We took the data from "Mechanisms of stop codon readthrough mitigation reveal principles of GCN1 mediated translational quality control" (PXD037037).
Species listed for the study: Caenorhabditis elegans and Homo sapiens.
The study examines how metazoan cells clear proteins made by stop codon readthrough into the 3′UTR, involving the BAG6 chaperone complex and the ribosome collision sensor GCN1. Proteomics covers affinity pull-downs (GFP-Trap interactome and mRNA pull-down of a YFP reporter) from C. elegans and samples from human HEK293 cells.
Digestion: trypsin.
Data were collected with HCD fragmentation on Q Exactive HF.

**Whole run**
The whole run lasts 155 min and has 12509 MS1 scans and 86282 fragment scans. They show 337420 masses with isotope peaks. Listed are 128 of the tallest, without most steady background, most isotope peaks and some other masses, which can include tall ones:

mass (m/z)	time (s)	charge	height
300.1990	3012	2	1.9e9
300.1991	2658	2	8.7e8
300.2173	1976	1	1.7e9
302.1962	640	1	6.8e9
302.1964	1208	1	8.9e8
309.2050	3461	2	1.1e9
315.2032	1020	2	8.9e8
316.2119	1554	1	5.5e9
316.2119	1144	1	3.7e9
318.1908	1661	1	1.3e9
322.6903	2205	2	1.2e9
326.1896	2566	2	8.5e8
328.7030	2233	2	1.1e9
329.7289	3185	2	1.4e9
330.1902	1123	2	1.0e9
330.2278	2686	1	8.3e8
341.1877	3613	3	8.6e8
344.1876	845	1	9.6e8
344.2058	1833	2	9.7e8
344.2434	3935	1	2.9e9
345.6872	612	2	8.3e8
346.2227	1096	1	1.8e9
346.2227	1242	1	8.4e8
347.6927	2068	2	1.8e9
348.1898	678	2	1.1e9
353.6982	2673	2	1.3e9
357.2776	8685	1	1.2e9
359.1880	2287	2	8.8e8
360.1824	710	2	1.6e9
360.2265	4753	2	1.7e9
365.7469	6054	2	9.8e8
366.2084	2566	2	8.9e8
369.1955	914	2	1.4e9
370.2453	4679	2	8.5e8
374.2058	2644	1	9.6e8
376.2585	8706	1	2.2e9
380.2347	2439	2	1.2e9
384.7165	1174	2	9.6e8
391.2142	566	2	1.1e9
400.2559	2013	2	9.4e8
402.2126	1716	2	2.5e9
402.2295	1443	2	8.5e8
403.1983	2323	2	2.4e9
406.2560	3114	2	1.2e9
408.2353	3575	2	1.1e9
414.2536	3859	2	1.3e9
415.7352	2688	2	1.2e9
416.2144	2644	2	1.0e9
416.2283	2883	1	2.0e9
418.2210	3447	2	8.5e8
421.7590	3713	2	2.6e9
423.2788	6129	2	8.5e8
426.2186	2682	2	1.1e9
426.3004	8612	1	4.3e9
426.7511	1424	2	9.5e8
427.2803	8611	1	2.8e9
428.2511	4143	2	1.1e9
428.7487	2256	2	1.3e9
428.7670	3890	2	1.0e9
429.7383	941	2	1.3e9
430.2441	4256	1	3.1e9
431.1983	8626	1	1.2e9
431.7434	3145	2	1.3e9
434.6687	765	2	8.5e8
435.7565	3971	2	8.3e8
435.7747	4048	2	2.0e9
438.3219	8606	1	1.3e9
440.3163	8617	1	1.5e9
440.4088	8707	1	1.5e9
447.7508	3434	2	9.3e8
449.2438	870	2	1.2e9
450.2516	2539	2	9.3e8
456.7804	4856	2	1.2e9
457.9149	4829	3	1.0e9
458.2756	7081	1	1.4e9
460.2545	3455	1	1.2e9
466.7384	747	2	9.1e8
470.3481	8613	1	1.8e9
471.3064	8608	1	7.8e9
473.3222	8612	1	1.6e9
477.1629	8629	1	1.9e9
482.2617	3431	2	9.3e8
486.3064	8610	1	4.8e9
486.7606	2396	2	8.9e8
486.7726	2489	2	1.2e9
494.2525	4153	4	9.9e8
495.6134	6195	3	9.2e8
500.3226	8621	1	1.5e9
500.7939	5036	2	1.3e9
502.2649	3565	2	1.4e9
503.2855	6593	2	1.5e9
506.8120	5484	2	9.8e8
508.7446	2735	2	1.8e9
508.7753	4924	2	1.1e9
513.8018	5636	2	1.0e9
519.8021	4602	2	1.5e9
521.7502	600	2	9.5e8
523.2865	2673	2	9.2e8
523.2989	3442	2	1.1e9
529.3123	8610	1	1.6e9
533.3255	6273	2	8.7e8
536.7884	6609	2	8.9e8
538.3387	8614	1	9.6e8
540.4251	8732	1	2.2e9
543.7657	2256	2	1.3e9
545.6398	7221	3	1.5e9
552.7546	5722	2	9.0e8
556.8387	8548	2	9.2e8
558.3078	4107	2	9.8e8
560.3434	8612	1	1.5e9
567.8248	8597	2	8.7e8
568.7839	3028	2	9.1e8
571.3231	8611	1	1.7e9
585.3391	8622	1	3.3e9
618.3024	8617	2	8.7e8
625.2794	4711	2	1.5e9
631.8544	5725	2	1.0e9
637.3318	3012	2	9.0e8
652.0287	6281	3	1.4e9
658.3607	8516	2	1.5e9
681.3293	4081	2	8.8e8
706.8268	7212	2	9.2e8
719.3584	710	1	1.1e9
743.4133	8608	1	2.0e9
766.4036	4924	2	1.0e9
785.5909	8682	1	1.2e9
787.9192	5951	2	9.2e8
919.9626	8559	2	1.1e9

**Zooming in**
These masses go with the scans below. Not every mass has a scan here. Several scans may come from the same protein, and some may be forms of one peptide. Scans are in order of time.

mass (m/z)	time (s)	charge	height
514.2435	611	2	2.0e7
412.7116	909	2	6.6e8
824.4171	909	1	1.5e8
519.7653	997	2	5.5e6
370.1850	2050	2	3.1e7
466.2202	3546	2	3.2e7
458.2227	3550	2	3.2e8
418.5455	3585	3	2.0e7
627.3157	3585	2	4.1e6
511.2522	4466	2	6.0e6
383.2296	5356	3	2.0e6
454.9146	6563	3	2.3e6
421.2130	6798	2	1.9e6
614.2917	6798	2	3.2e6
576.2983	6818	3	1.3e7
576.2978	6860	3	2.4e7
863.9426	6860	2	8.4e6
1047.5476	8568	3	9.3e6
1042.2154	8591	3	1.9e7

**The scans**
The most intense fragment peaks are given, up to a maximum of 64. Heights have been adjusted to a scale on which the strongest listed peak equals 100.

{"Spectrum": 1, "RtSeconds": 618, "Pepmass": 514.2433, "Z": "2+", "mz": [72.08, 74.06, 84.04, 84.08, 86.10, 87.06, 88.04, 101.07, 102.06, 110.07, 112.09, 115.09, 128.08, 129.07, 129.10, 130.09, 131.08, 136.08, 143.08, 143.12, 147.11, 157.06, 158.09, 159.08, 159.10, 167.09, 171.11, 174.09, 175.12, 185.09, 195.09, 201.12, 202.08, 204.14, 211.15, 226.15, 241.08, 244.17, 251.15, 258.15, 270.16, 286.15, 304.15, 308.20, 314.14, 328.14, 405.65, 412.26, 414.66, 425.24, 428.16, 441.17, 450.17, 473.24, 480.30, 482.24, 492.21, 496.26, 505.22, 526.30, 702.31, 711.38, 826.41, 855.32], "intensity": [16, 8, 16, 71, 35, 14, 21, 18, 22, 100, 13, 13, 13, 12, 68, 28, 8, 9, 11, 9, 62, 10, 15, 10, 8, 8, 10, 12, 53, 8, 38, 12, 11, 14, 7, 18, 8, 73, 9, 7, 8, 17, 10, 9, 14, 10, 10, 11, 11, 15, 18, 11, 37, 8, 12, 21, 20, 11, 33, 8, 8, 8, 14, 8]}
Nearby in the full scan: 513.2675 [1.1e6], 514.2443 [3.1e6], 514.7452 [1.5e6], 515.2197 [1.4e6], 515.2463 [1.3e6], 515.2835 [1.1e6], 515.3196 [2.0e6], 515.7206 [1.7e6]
Best candidate: HGHM(ox)GFTPK
Est. probability: 30%
Close rivals: another sequence or form - 70%
Source protein: Large ribosomal subunit protein uL3 (rpl-3, P50880), if the peptide is right
Peak assignments: imm T at 74.06 | imm K-NH3 at 84.08 | imm H at 110.07 | y1-H2O at 129.10 | y1-NH3 at 130.09 | y1 at 147.11 | a2 at 167.09 | b2 at 195.09 | y2-H2O at 226.15 | y2 at 244.17 | a3 at 304.15 | b3-H2O at 314.14 | p-CH4SO 2+ at 482.24

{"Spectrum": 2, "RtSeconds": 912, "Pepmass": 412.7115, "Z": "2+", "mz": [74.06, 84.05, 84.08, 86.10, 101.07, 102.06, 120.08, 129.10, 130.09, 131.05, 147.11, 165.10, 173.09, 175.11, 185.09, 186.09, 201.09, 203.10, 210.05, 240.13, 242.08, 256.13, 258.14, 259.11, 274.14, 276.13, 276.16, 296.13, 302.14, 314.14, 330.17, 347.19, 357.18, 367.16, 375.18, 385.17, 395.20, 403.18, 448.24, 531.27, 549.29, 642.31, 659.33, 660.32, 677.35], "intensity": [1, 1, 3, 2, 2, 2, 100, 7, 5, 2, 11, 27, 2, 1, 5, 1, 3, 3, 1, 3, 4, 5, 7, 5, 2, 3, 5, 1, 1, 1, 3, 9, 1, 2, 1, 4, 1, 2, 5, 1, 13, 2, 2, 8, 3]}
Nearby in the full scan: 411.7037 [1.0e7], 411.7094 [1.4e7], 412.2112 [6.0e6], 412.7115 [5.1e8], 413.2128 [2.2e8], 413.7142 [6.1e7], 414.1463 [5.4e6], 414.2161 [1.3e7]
Best candidate: FQTTAEK
Est. probability: 99%
Close rivals: none
Source protein: Large ribosomal subunit protein uL3 (rpl-3, P50880)
Peak assignments: imm T at 74.06 | imm E-H2O at 84.05 | imm K-NH3 at 84.08 | imm Q at 101.07 | imm E at 102.06 | imm F at 120.08 | y1-H2O at 129.10 | y1-NH3 at 130.09 | y1 at 147.11 | int(TA) at 173.09 | int(TT-CO) at 175.11 | int(TT-H2O) at 185.09 | int(AE) at 201.09 | int(TT) at 203.10 | int(TTA-H2O) at 256.13 | y2-H2O at 258.14 | b2-NH3 at 259.11 | int(TTA) at 274.14 | b2 at 276.13 | int(TAE) at 302.14 | y3 at 347.19 | int(TTAE) at 403.18 | y4 at 448.24 | y5 at 549.29 | y6-H2O at 659.33 | y6-NH3 at 660.32 | y6 at 677.35

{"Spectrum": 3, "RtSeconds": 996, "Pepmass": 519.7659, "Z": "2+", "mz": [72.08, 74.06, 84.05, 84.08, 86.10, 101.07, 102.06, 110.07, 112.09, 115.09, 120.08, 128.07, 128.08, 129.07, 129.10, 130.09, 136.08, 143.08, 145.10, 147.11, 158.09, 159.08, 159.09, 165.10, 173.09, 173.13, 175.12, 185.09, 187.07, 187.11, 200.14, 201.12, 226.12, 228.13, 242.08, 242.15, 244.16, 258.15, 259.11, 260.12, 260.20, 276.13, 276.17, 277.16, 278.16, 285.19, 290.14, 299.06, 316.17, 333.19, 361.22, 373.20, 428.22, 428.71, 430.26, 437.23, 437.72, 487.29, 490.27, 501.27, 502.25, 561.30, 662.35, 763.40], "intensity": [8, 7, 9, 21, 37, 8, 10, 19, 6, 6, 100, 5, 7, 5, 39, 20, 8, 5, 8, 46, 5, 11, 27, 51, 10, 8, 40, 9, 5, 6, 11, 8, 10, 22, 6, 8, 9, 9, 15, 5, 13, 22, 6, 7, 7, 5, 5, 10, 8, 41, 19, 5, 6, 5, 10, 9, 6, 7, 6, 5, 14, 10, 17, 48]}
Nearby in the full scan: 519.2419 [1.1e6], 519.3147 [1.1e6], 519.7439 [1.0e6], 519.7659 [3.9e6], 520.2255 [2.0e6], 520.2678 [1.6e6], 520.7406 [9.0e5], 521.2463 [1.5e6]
Compared with scan 2, the neutral mass is about 214.11 Da heavier. Shared peaks include scan 2's b2. Moved by the same mass: scan 2's y1 to 361.22 (y2 here), y3 to 561.30 (y4 here), y4 to 662.35 (y5 here), y5 to 763.40 (y6 here).
Best candidate: FQTTAEK(cm)R
Est. probability: 75%
Close rivals: another sequence or form - 25%
Source protein: Large ribosomal subunit protein uL3 (rpl-3, P50880), if the peptide is right
Peak assignments: imm T at 74.06 | imm E-H2O at 84.05 | imm Q at 101.07 | imm E at 102.06 | imm R-NH3 at 112.09 | imm F at 120.08 | y1-NH3 at 158.09 | y1 at 175.12 | b2-NH3 at 259.11 | b2 at 276.13 | y2 at 361.22 | y7-H2O 2+ at 437.23 | y7-NH3 2+ at 437.72 | y3 at 490.27 | y4 at 561.30 | y5 at 662.35 | y6 at 763.40

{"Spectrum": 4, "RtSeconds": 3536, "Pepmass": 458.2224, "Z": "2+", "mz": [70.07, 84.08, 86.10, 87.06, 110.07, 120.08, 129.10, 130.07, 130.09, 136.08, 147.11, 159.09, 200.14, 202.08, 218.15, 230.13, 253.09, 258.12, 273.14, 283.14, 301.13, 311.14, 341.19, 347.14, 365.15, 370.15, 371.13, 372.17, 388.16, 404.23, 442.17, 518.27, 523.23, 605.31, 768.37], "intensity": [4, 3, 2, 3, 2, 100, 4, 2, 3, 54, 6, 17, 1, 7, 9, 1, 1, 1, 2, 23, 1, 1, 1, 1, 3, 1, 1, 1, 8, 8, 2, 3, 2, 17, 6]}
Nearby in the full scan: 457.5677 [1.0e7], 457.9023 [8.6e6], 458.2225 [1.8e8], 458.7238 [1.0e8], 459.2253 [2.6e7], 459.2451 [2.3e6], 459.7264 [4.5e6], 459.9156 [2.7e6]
Best candidate: FYSNWAK
Est. probability: 99%
Close rivals: none
Source protein: Large ribosomal subunit protein uL3 (rpl-3, P50880)
Peak assignments: imm K-NH3 at 84.08 | imm N at 87.06 | imm F at 120.08 | y1-H2O at 129.10 | y1-NH3 at 130.09 | imm Y at 136.08 | y1 at 147.11 | imm W at 159.09 | y2-H2O at 200.14 | int(SN) at 202.08 | y2 at 218.15 | int(WA-CO) at 230.13 | int(WA) at 258.12 | int(NW-CO) at 273.14 | a2 at 283.14 | int(NW) at 301.13 | b2 at 311.14 | int(YSN-H2O) at 347.14 | int(YSN) at 365.15 | int(SNW-H2O) at 370.15 | int(NWA) at 372.17 | int(SNW) at 388.16 | y3 at 404.23 | y4 at 518.27 | y5 at 605.31 | y6 at 768.37

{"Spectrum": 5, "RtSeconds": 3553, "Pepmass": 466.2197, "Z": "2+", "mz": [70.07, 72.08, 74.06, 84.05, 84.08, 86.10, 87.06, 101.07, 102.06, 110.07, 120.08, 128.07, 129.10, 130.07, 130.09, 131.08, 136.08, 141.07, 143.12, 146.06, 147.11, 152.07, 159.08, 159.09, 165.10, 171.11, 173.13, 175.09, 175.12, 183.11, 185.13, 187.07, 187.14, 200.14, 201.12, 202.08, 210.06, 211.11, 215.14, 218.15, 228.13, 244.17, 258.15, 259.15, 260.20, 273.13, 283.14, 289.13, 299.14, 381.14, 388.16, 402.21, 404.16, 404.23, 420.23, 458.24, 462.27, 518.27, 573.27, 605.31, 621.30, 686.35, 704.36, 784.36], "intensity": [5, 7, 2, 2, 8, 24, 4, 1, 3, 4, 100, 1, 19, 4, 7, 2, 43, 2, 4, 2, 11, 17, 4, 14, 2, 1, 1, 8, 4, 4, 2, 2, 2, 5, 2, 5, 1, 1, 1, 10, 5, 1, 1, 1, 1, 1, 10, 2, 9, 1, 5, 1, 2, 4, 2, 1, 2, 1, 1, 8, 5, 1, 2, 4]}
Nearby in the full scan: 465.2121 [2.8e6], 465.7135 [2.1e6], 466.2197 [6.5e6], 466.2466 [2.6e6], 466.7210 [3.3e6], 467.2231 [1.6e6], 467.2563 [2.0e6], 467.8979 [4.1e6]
Best candidate: FYSNW(ox)AK
Est. probability: 40%
Close rivals: another sequence or form - 60%
Source protein: Large ribosomal subunit protein uL3 (rpl-3, P50880), if the peptide is right
Peak assignments: imm K-NH3 at 84.08 | imm N at 87.06 | imm F at 120.08 | y1-H2O at 129.10 | y1-NH3 at 130.09 | imm Y at 136.08 | y1 at 147.11 | imm W at 159.09 | y2-H2O at 200.14 | y2-NH3 at 201.12 | int(SN) at 202.08 | y2 at 218.15 | a2 at 283.14 | int(NW(ox)A) at 388.16 | y3-H2O at 402.21 | int(SNW(ox)) at 404.16 | y3 at 420.23 | y5 at 621.30 | y6 at 784.36

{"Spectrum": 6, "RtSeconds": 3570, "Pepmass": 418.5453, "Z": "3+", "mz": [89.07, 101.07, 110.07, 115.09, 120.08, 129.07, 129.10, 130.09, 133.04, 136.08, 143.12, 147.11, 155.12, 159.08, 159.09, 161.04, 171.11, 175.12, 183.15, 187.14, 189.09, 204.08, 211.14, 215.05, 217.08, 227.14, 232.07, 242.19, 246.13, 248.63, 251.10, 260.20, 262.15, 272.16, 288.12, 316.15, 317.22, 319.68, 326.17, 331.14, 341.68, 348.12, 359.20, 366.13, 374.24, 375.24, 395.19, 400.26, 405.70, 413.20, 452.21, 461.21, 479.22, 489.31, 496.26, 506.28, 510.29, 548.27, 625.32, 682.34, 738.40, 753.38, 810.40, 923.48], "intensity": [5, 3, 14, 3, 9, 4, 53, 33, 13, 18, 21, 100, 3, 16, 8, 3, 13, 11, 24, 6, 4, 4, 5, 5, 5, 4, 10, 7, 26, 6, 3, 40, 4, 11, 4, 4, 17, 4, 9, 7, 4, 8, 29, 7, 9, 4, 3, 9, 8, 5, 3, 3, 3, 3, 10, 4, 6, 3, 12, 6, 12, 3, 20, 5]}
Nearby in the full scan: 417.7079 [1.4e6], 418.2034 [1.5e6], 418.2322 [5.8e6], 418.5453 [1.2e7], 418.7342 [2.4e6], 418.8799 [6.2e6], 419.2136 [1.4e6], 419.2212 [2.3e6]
Best candidate: VAC(cam)IGAWHPSR
Est. probability: 99%
Close rivals: none
Source protein: Large ribosomal subunit protein uL3 (rpl-3, P50880)
Peak assignments: imm H at 110.07 | imm C(cam) at 133.04 | a2 at 143.12 | imm W at 159.09 | b2 at 171.11 | y1 at 175.12 | y4 2+ at 248.63 | y2 at 262.15 | b3 at 331.14 | y5 2+ at 341.68 | y3 at 359.20 | y7 2+ at 405.70 | y4 at 496.26 | y5 at 682.34 | y6 at 753.38 | y7 at 810.40 | y8 at 923.48

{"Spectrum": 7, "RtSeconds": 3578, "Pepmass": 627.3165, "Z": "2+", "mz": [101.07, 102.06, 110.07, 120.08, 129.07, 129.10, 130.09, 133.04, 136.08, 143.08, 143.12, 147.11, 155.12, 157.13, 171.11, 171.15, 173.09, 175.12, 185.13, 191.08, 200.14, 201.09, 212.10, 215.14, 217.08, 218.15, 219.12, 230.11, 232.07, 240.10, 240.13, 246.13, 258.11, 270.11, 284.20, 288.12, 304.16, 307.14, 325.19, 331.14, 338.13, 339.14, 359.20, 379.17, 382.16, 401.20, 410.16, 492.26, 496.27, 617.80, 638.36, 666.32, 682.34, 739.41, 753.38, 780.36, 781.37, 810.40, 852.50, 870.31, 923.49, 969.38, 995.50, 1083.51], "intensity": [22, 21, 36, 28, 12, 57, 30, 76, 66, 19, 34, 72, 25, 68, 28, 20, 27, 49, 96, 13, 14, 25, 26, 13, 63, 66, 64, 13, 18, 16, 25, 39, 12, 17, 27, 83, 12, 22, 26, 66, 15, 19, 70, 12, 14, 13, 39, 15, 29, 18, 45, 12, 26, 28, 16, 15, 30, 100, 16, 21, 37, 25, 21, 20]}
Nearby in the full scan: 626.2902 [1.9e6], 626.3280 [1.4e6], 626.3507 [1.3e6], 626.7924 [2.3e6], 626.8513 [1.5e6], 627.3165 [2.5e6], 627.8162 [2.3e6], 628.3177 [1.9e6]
Same neutral mass as scan 6, in a different charge state and at about the same time. Recurring here: that scan's b3, y1, y3, y4, y5, y6, y7 and y8.
Best candidate: VAC(cam)IGAWHPSR
Est. probability: 99%
Close rivals: none
Source protein: Large ribosomal subunit protein uL3 (rpl-3, P50880)
Peak assignments: imm H at 110.07 | imm C(cam) at 133.04 | a2 at 143.12 | b2 at 171.11 | y1 at 175.12 | b3 at 331.14 | y3 at 359.20 | y4 at 496.27 | y5 at 682.34 | y6 at 753.38 | y7 at 810.40 | y8 at 923.49 | y9 at 1083.51

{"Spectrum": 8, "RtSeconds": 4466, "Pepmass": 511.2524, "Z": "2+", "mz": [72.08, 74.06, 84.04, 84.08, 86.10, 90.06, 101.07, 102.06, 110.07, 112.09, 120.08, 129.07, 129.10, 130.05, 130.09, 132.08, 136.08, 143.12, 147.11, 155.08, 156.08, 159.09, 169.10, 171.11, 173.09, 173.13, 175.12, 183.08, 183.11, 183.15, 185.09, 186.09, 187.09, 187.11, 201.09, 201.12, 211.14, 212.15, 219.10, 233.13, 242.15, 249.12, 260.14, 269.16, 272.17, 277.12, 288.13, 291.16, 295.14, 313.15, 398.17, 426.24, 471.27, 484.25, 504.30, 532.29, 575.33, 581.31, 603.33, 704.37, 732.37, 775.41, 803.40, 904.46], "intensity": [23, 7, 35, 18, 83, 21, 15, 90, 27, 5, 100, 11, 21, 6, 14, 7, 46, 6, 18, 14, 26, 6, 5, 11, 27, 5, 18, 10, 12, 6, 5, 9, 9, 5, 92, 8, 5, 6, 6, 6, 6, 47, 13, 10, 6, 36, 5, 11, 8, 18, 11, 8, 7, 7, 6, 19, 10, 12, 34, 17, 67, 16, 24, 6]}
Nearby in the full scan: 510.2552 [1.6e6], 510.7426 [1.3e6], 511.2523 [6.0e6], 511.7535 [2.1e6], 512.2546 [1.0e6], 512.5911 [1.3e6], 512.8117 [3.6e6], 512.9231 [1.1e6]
Best candidate: RDFLAEAEA
Est. probability: 98%
Close rivals: none
Source protein: Large ribosomal subunit protein uL3 (rpl-3, P50880)
Peak assignments: imm E-H2O at 84.04 | imm L/I at 86.10 | y1 at 90.06 | imm E at 102.06 | imm R-NH3 at 112.09 | imm F at 120.08 | y2-H2O at 201.09 | y2 at 219.10 | a4 at 504.30 | b4 at 532.29 | a5 at 575.33 | b5 at 603.33 | a6 at 704.37 | b6 at 732.37 | a7 at 775.41 | b7 at 803.40

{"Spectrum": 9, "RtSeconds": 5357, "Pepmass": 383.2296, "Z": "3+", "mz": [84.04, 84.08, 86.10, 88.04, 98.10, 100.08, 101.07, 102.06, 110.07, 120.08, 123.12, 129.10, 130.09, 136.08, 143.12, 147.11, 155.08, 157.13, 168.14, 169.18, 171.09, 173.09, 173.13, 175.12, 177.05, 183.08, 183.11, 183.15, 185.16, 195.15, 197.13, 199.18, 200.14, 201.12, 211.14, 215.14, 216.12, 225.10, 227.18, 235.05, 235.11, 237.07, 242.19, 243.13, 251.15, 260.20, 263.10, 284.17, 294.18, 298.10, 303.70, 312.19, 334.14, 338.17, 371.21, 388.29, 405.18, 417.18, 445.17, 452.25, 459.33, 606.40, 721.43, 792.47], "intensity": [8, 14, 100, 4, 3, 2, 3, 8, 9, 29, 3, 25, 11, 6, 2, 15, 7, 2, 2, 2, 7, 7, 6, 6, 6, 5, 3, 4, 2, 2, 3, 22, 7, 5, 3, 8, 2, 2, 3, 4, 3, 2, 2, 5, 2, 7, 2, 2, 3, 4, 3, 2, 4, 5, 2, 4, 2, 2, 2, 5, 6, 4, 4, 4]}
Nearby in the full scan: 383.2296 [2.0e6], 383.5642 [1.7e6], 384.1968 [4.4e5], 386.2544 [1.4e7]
Best candidate: LIEADFAKLK
Est. probability: 99%
Close rivals: none
Source protein: Large ribosomal subunit protein uL3 (rpl-3, P50880)
Peak assignments: imm E-H2O at 84.04 | imm K-NH3 at 84.08 | imm L/I at 86.10 | imm D at 88.04 | imm E at 102.06 | imm F at 120.08 | y1-H2O at 129.10 | y1-NH3 at 130.09 | y1 at 147.11 | a2 at 199.18 | int(AK) at 200.14 | int(IE-CO) at 215.14 | b2 at 227.18 | int(DF-CO) at 235.11 | y2-H2O at 242.19 | int(IE) at 243.13 | y2 at 260.20 | int(DF) at 263.10 | y5 2+ at 303.70 | int(ADF) at 334.14 | y3 at 388.29 | int(ADFA) at 405.18 | y8-H2O 2+ at 452.25 | y4 at 459.33 | y5 at 606.40 | y6 at 721.43 | y7 at 792.47

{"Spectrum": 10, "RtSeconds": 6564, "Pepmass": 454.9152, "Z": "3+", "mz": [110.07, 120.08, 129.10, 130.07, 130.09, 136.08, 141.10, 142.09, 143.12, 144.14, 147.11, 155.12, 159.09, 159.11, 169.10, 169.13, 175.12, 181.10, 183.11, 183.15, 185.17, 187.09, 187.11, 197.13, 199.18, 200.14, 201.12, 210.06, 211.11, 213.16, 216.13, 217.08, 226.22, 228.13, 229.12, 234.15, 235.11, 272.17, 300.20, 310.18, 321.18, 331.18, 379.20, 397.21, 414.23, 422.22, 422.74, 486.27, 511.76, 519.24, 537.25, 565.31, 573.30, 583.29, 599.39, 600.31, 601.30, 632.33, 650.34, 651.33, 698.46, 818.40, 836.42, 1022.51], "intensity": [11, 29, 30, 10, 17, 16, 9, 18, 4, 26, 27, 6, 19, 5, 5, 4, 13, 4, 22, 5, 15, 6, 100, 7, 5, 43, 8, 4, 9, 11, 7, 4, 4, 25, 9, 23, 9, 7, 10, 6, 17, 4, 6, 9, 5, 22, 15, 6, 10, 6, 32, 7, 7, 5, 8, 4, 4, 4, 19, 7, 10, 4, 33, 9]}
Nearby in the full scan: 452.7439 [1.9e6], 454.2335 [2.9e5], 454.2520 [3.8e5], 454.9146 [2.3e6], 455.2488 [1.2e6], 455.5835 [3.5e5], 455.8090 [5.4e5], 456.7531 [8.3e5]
Best candidate: INLK(cm)WIDTSSK
Est. probability: 75%
Close rivals: another sequence or form - 25%
Source protein: Large ribosomal subunit protein uL3 (rpl-3, P50880), if the peptide is right
Peak assignments: y1-H2O at 129.10 | y1-NH3 at 130.09 | y1 at 147.11 | imm W at 159.09 | a2 at 200.14 | b2-NH3 at 211.11 | y2-H2O at 216.13 | b2 at 228.13 | y2 at 234.15 | y3 at 321.18 | y4 at 422.22 | int(LK(cm)W) at 486.27 | y8 2+ at 511.76 | y5-H2O at 519.24 | y5 at 537.25 | int(NLK(cm)W) at 600.31 | int(K(cm)WID) at 601.30 | y6 at 650.34 | y7 at 836.42 | y8 at 1022.51

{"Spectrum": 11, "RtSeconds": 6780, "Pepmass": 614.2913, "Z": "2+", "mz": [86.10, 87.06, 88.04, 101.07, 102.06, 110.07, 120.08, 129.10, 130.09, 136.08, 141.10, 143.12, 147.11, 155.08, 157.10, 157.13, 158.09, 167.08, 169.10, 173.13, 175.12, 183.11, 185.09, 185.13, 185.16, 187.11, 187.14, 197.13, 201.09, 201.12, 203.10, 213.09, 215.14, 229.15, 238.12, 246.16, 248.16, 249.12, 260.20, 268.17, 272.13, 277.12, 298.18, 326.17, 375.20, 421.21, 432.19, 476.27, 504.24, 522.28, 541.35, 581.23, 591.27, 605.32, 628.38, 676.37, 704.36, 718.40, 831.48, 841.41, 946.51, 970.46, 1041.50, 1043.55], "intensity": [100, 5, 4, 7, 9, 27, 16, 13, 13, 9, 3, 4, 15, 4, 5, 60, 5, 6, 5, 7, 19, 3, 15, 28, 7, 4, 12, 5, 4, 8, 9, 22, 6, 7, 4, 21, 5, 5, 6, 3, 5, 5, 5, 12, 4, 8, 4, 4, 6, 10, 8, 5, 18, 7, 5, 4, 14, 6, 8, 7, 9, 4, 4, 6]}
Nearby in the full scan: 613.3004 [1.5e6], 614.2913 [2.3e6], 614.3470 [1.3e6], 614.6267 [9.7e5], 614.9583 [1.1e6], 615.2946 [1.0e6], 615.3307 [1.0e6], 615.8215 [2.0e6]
Best candidate: WAEHLSEEAR
Est. probability: 99%
Close rivals: none
Source protein: Large ribosomal subunit protein uL3 (rpl-3, P50880)
Peak assignments: imm L/I at 86.10 | imm E at 102.06 | imm H at 110.07 | y1-NH3 at 158.09 | y1 at 175.12 | y2 at 246.16 | y3 at 375.20 | y7 2+ at 421.21 | y4 at 504.24 | y5 at 591.27 | y6 at 704.36 | y7 at 841.41 | y8 at 970.46 | y9 at 1041.50

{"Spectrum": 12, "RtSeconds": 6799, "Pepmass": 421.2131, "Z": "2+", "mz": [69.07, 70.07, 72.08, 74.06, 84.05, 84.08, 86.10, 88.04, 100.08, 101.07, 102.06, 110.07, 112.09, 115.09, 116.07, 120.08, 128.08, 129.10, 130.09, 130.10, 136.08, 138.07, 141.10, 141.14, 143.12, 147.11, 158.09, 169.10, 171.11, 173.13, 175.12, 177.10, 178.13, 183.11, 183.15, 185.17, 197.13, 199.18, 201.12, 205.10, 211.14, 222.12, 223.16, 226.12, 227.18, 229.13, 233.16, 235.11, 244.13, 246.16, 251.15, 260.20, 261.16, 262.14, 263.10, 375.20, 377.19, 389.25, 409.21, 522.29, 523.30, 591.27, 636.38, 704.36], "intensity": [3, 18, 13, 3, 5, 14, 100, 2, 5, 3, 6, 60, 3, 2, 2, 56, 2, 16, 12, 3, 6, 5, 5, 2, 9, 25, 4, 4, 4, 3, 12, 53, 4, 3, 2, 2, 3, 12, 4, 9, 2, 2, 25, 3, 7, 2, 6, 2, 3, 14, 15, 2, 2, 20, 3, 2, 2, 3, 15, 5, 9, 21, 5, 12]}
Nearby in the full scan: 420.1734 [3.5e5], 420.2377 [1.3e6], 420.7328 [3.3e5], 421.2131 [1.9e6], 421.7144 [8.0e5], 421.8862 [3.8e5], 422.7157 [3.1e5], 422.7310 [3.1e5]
Against scan 11, the neutral mass is about 386.16 Da lighter. The two peak together, so the shorter may have broken off the longer in the ion source. The peaks in common include that scan's y1, y2, y3, y5 and y6.
Best candidate: HLSEEAR
Est. probability: 95%
Close rivals: none
Source protein: Large ribosomal subunit protein uL3 (rpl-3, P50880)
Peak assignments: imm E-H2O at 84.05 | imm L/I at 86.10 | imm E at 102.06 | imm H at 110.07 | imm R-NH3 at 112.09 | y1-NH3 at 158.09 | y1 at 175.12 | a2 at 223.16 | y2-NH3 at 229.13 | y2 at 246.16 | b2 at 251.15 | y3 at 375.20 | y5 at 591.27 | y6 at 704.36

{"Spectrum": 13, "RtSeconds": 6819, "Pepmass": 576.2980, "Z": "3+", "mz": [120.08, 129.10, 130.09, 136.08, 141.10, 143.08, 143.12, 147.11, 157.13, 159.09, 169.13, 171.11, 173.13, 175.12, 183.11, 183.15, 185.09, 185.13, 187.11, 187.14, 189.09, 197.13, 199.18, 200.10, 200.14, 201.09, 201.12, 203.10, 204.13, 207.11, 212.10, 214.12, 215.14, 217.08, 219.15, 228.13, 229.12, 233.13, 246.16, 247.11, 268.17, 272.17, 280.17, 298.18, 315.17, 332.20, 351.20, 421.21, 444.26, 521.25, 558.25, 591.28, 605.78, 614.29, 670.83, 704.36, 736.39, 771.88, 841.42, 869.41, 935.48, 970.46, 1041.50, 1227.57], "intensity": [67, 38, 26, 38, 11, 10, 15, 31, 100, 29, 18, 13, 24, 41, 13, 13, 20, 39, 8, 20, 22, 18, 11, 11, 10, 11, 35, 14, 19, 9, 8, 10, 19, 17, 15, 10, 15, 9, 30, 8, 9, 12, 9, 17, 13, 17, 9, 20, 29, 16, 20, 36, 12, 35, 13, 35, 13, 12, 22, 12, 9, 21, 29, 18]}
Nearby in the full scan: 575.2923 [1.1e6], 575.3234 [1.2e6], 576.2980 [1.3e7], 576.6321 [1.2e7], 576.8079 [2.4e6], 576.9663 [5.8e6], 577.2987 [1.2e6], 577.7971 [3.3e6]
Compared with scan 11, the neutral mass is about 499.30 Da heavier. Recurring here: scan 11's y1, y2, y5, y6, y7, y7 2+, y8 and y9.
Best candidate: ALTTIWAEHLSEEAR
Est. probability: 99%
Close rivals: none
Source protein: Large ribosomal subunit protein uL3 (rpl-3, P50880)
Peak assignments: a2 at 157.13 | imm W at 159.09 | y1 at 175.12 | b2 at 185.13 | y2 at 246.16 | b3-H2O at 268.17 | y7 2+ at 421.21 | y9 2+ at 521.25 | y5 at 591.28 | y10-NH3 2+ at 605.78 | y10 2+ at 614.29 | y11 2+ at 670.83 | y6 at 704.36 | y13 2+ at 771.88 | y7 at 841.42 | y8 at 970.46 | y9 at 1041.50 | y10 at 1227.57

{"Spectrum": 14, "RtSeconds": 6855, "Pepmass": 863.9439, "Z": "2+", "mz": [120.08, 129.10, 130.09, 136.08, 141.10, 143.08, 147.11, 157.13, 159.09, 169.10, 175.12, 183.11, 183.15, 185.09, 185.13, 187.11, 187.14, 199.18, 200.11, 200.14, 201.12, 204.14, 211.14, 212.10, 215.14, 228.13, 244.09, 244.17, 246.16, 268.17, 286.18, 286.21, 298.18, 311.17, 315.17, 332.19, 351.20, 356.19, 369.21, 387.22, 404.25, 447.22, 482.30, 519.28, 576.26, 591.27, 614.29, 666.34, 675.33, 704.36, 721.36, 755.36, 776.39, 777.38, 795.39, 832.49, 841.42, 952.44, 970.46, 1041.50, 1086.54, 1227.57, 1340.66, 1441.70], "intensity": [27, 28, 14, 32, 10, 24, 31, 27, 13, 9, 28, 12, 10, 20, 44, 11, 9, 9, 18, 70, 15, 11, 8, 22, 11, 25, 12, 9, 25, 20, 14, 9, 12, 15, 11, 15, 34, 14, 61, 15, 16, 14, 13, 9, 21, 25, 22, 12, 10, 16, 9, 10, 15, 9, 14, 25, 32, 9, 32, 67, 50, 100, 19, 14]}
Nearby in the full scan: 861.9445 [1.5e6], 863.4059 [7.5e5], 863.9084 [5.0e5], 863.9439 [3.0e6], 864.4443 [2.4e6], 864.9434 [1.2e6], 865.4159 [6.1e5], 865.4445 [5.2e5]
Same neutral mass as scan 13, in a different charge state. The peaks in common include that scan's y2, y5, y6, y7, y8, y9, y10 and y10 2+.
Best candidate: ALTTIWAEHLSEEAR
Est. probability: 99%
Close rivals: none
Source protein: Large ribosomal subunit protein uL3 (rpl-3, P50880)
Peak assignments: a2 at 157.13 | imm W at 159.09 | y1 at 175.12 | int(LS-H2O) at 183.11 | b2 at 185.13 | int(LT-CO) at 187.14 | int(LS) at 201.12 | int(LT) at 215.14 | y2 at 246.16 | b3-H2O at 268.17 | b3 at 286.18 | b4-H2O at 369.21 | b4 at 387.22 | b5-H2O at 482.30 | y5 at 591.27 | y10 2+ at 614.29 | y6 at 704.36 | y12 2+ at 721.36 | y7 at 841.42 | y8-H2O at 952.44 | y8 at 970.46 | y9 at 1041.50 | y10 at 1227.57 | y11 at 1340.66 | y12 at 1441.70

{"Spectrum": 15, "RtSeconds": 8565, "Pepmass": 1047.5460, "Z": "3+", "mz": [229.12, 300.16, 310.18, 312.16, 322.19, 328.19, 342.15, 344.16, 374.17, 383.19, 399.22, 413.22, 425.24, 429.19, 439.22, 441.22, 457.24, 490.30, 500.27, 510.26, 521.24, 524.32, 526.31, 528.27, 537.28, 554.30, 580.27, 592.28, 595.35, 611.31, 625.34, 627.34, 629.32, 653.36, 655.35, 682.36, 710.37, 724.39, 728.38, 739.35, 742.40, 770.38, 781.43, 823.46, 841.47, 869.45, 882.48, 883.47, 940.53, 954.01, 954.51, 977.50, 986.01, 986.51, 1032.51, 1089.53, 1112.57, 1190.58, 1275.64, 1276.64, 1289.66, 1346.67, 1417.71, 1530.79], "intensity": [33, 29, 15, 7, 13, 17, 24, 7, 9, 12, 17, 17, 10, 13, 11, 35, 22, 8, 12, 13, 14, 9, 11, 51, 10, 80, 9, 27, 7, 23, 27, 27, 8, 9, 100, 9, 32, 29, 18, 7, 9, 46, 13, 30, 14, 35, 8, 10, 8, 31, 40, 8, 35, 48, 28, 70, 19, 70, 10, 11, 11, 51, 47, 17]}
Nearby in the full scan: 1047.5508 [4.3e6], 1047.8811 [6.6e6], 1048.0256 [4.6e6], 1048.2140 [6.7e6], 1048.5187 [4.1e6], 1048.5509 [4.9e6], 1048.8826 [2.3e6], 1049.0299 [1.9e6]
Best candidate: EVVEAVTIVETPPM(ox)VIAGVTGYVDTPQGPR
Est. probability: 99%
Close rivals: none
Source protein: Large ribosomal subunit protein uL3 (rpl-3, P50880)
Peak assignments: b2 at 229.12 | int(VEA) at 300.16 | b3-H2O at 310.18 | b3 at 328.19 | int(PPM(ox)) at 342.15 | int(PM(ox)V) at 344.16 | int(VVEA) at 399.22 | b4-H2O at 439.22 | int(PPM(ox)V) at 441.22 | a5 at 500.27 | b5-H2O at 510.26 | b5 at 528.27 | y5-NH3 at 537.28 | y5 at 554.30 | int(PPM(ox)VIA) at 625.34 | b6 at 627.34 | y6 at 655.35 | b7-H2O at 710.37 | b7 at 728.38 | y7 at 770.38 | b8-H2O at 823.46 | b8 at 841.47 | y8 at 869.45 | b9 at 940.53 | y19-CH4SO 2+ at 954.01 | y19-CH4SO 2+ isotope at 954.51 | y19 2+ at 986.01 | y19 2+ isotope at 986.51 | y9 at 1032.51 | y10 at 1089.53 | y11 at 1190.58 | y12 at 1289.66 | y13 at 1346.67 | y14 at 1417.71 | y15 at 1530.79

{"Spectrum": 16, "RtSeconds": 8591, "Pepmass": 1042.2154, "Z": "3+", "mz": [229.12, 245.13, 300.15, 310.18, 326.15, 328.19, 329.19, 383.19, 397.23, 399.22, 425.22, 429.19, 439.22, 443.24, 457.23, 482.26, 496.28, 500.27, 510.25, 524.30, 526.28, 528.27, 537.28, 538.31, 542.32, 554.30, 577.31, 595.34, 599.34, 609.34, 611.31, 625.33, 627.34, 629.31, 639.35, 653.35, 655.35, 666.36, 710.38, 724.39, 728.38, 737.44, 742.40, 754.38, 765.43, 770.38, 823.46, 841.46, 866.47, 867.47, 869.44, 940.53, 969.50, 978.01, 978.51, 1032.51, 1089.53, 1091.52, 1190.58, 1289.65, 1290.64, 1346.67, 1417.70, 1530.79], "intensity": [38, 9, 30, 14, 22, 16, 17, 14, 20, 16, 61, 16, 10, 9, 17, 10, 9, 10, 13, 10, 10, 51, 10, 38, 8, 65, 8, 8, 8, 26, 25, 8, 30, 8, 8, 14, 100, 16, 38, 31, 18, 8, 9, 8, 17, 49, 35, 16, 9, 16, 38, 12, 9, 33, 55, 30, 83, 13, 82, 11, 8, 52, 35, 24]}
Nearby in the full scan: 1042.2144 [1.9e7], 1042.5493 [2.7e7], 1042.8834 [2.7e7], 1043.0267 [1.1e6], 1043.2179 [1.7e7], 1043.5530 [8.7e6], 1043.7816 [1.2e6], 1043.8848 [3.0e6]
Against scan 15, this peptide measures about 15.99 Da lighter. Shared peaks include scan 15's y8, y9, y10, y11, y12, y13, y14 and y15. Moved by the same mass, divided by the ion's charge: that scan's y19 2+ to 978.01.
Best candidate: EVVEAVTIVETPPMVIAGVTGYVDTPQGPR
Est. probability: 99%
Close rivals: none
Source protein: Large ribosomal subunit protein uL3 (rpl-3, P50880)
Peak assignments: b2 at 229.12 | int(VEA) at 300.15 | b3-H2O at 310.18 | int(PPM) at 326.15 | b3 at 328.19 | y3 at 329.19 | int(VVEA) at 399.22 | int(PPMV) at 425.22 | b4-H2O at 439.22 | b4 at 457.23 | a5 at 500.27 | b5 at 528.27 | y5-NH3 at 537.28 | int(PPMVI) at 538.31 | y5 at 554.30 | a6 at 599.34 | int(PPMVIA) at 609.34 | b6 at 627.34 | y6 at 655.35 | b7-H2O at 710.38 | b7 at 728.38 | y7 at 770.38 | b8-H2O at 823.46 | b8 at 841.46 | y8 at 869.44 | b9 at 940.53 | y19-NH3 2+ at 969.50 | y19 2+ at 978.01 | y19 2+ isotope at 978.51 | y9 at 1032.51 | y10 at 1089.53 | y11 at 1190.58 | y12 at 1289.65 | y13 at 1346.67 | y14 at 1417.70 | y15 at 1530.79

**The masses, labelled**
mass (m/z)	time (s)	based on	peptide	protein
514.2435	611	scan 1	HGHM(ox)GFTPK (only a guess)	rpl-3, if the peptide is right
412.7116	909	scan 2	FQTTAEK	rpl-3
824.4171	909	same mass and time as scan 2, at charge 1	FQTTAEK	rpl-3
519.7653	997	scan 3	FQTTAEK(cm)R (uncertain)	rpl-3, if the peptide is right
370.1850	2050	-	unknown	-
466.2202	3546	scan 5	FYSNW(ox)AK (only a guess)	rpl-3, if the peptide is right
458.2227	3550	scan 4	FYSNWAK	rpl-3
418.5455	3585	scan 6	VAC(cam)IGAWHPSR	rpl-3
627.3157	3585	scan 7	VAC(cam)IGAWHPSR	rpl-3
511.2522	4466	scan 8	RDFLAEAEA	rpl-3
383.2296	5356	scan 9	LIEADFAKLK	rpl-3
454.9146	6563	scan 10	INLK(cm)WIDTSSK (uncertain)	rpl-3, if the peptide is right
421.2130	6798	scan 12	HLSEEAR	rpl-3
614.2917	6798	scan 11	WAEHLSEEAR	rpl-3
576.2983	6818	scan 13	ALTTIWAEHLSEEAR	rpl-3
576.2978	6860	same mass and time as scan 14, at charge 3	ALTTIWAEHLSEEAR	rpl-3
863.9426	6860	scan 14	ALTTIWAEHLSEEAR	rpl-3
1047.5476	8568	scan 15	EVVEAVTIVETPPM(ox)VIAGVTGYVDTPQGPR	rpl-3
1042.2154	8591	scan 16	EVVEAVTIVETPPMVIAGVTGYVDTPQGPR	rpl-3

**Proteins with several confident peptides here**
- Scans 2, 4, 6, 7, 8, 9, 11, 12, 13, 14, 15 and 16: 9 peptides of Large ribosomal subunit protein uL3 (rpl-3, P50880). These scans cover residues 71-115, 118-124, 145-154, 251-261, 376-382 and 391-399 of its 401 residues. Scans 1, 3, 5 and 10 may belong here too.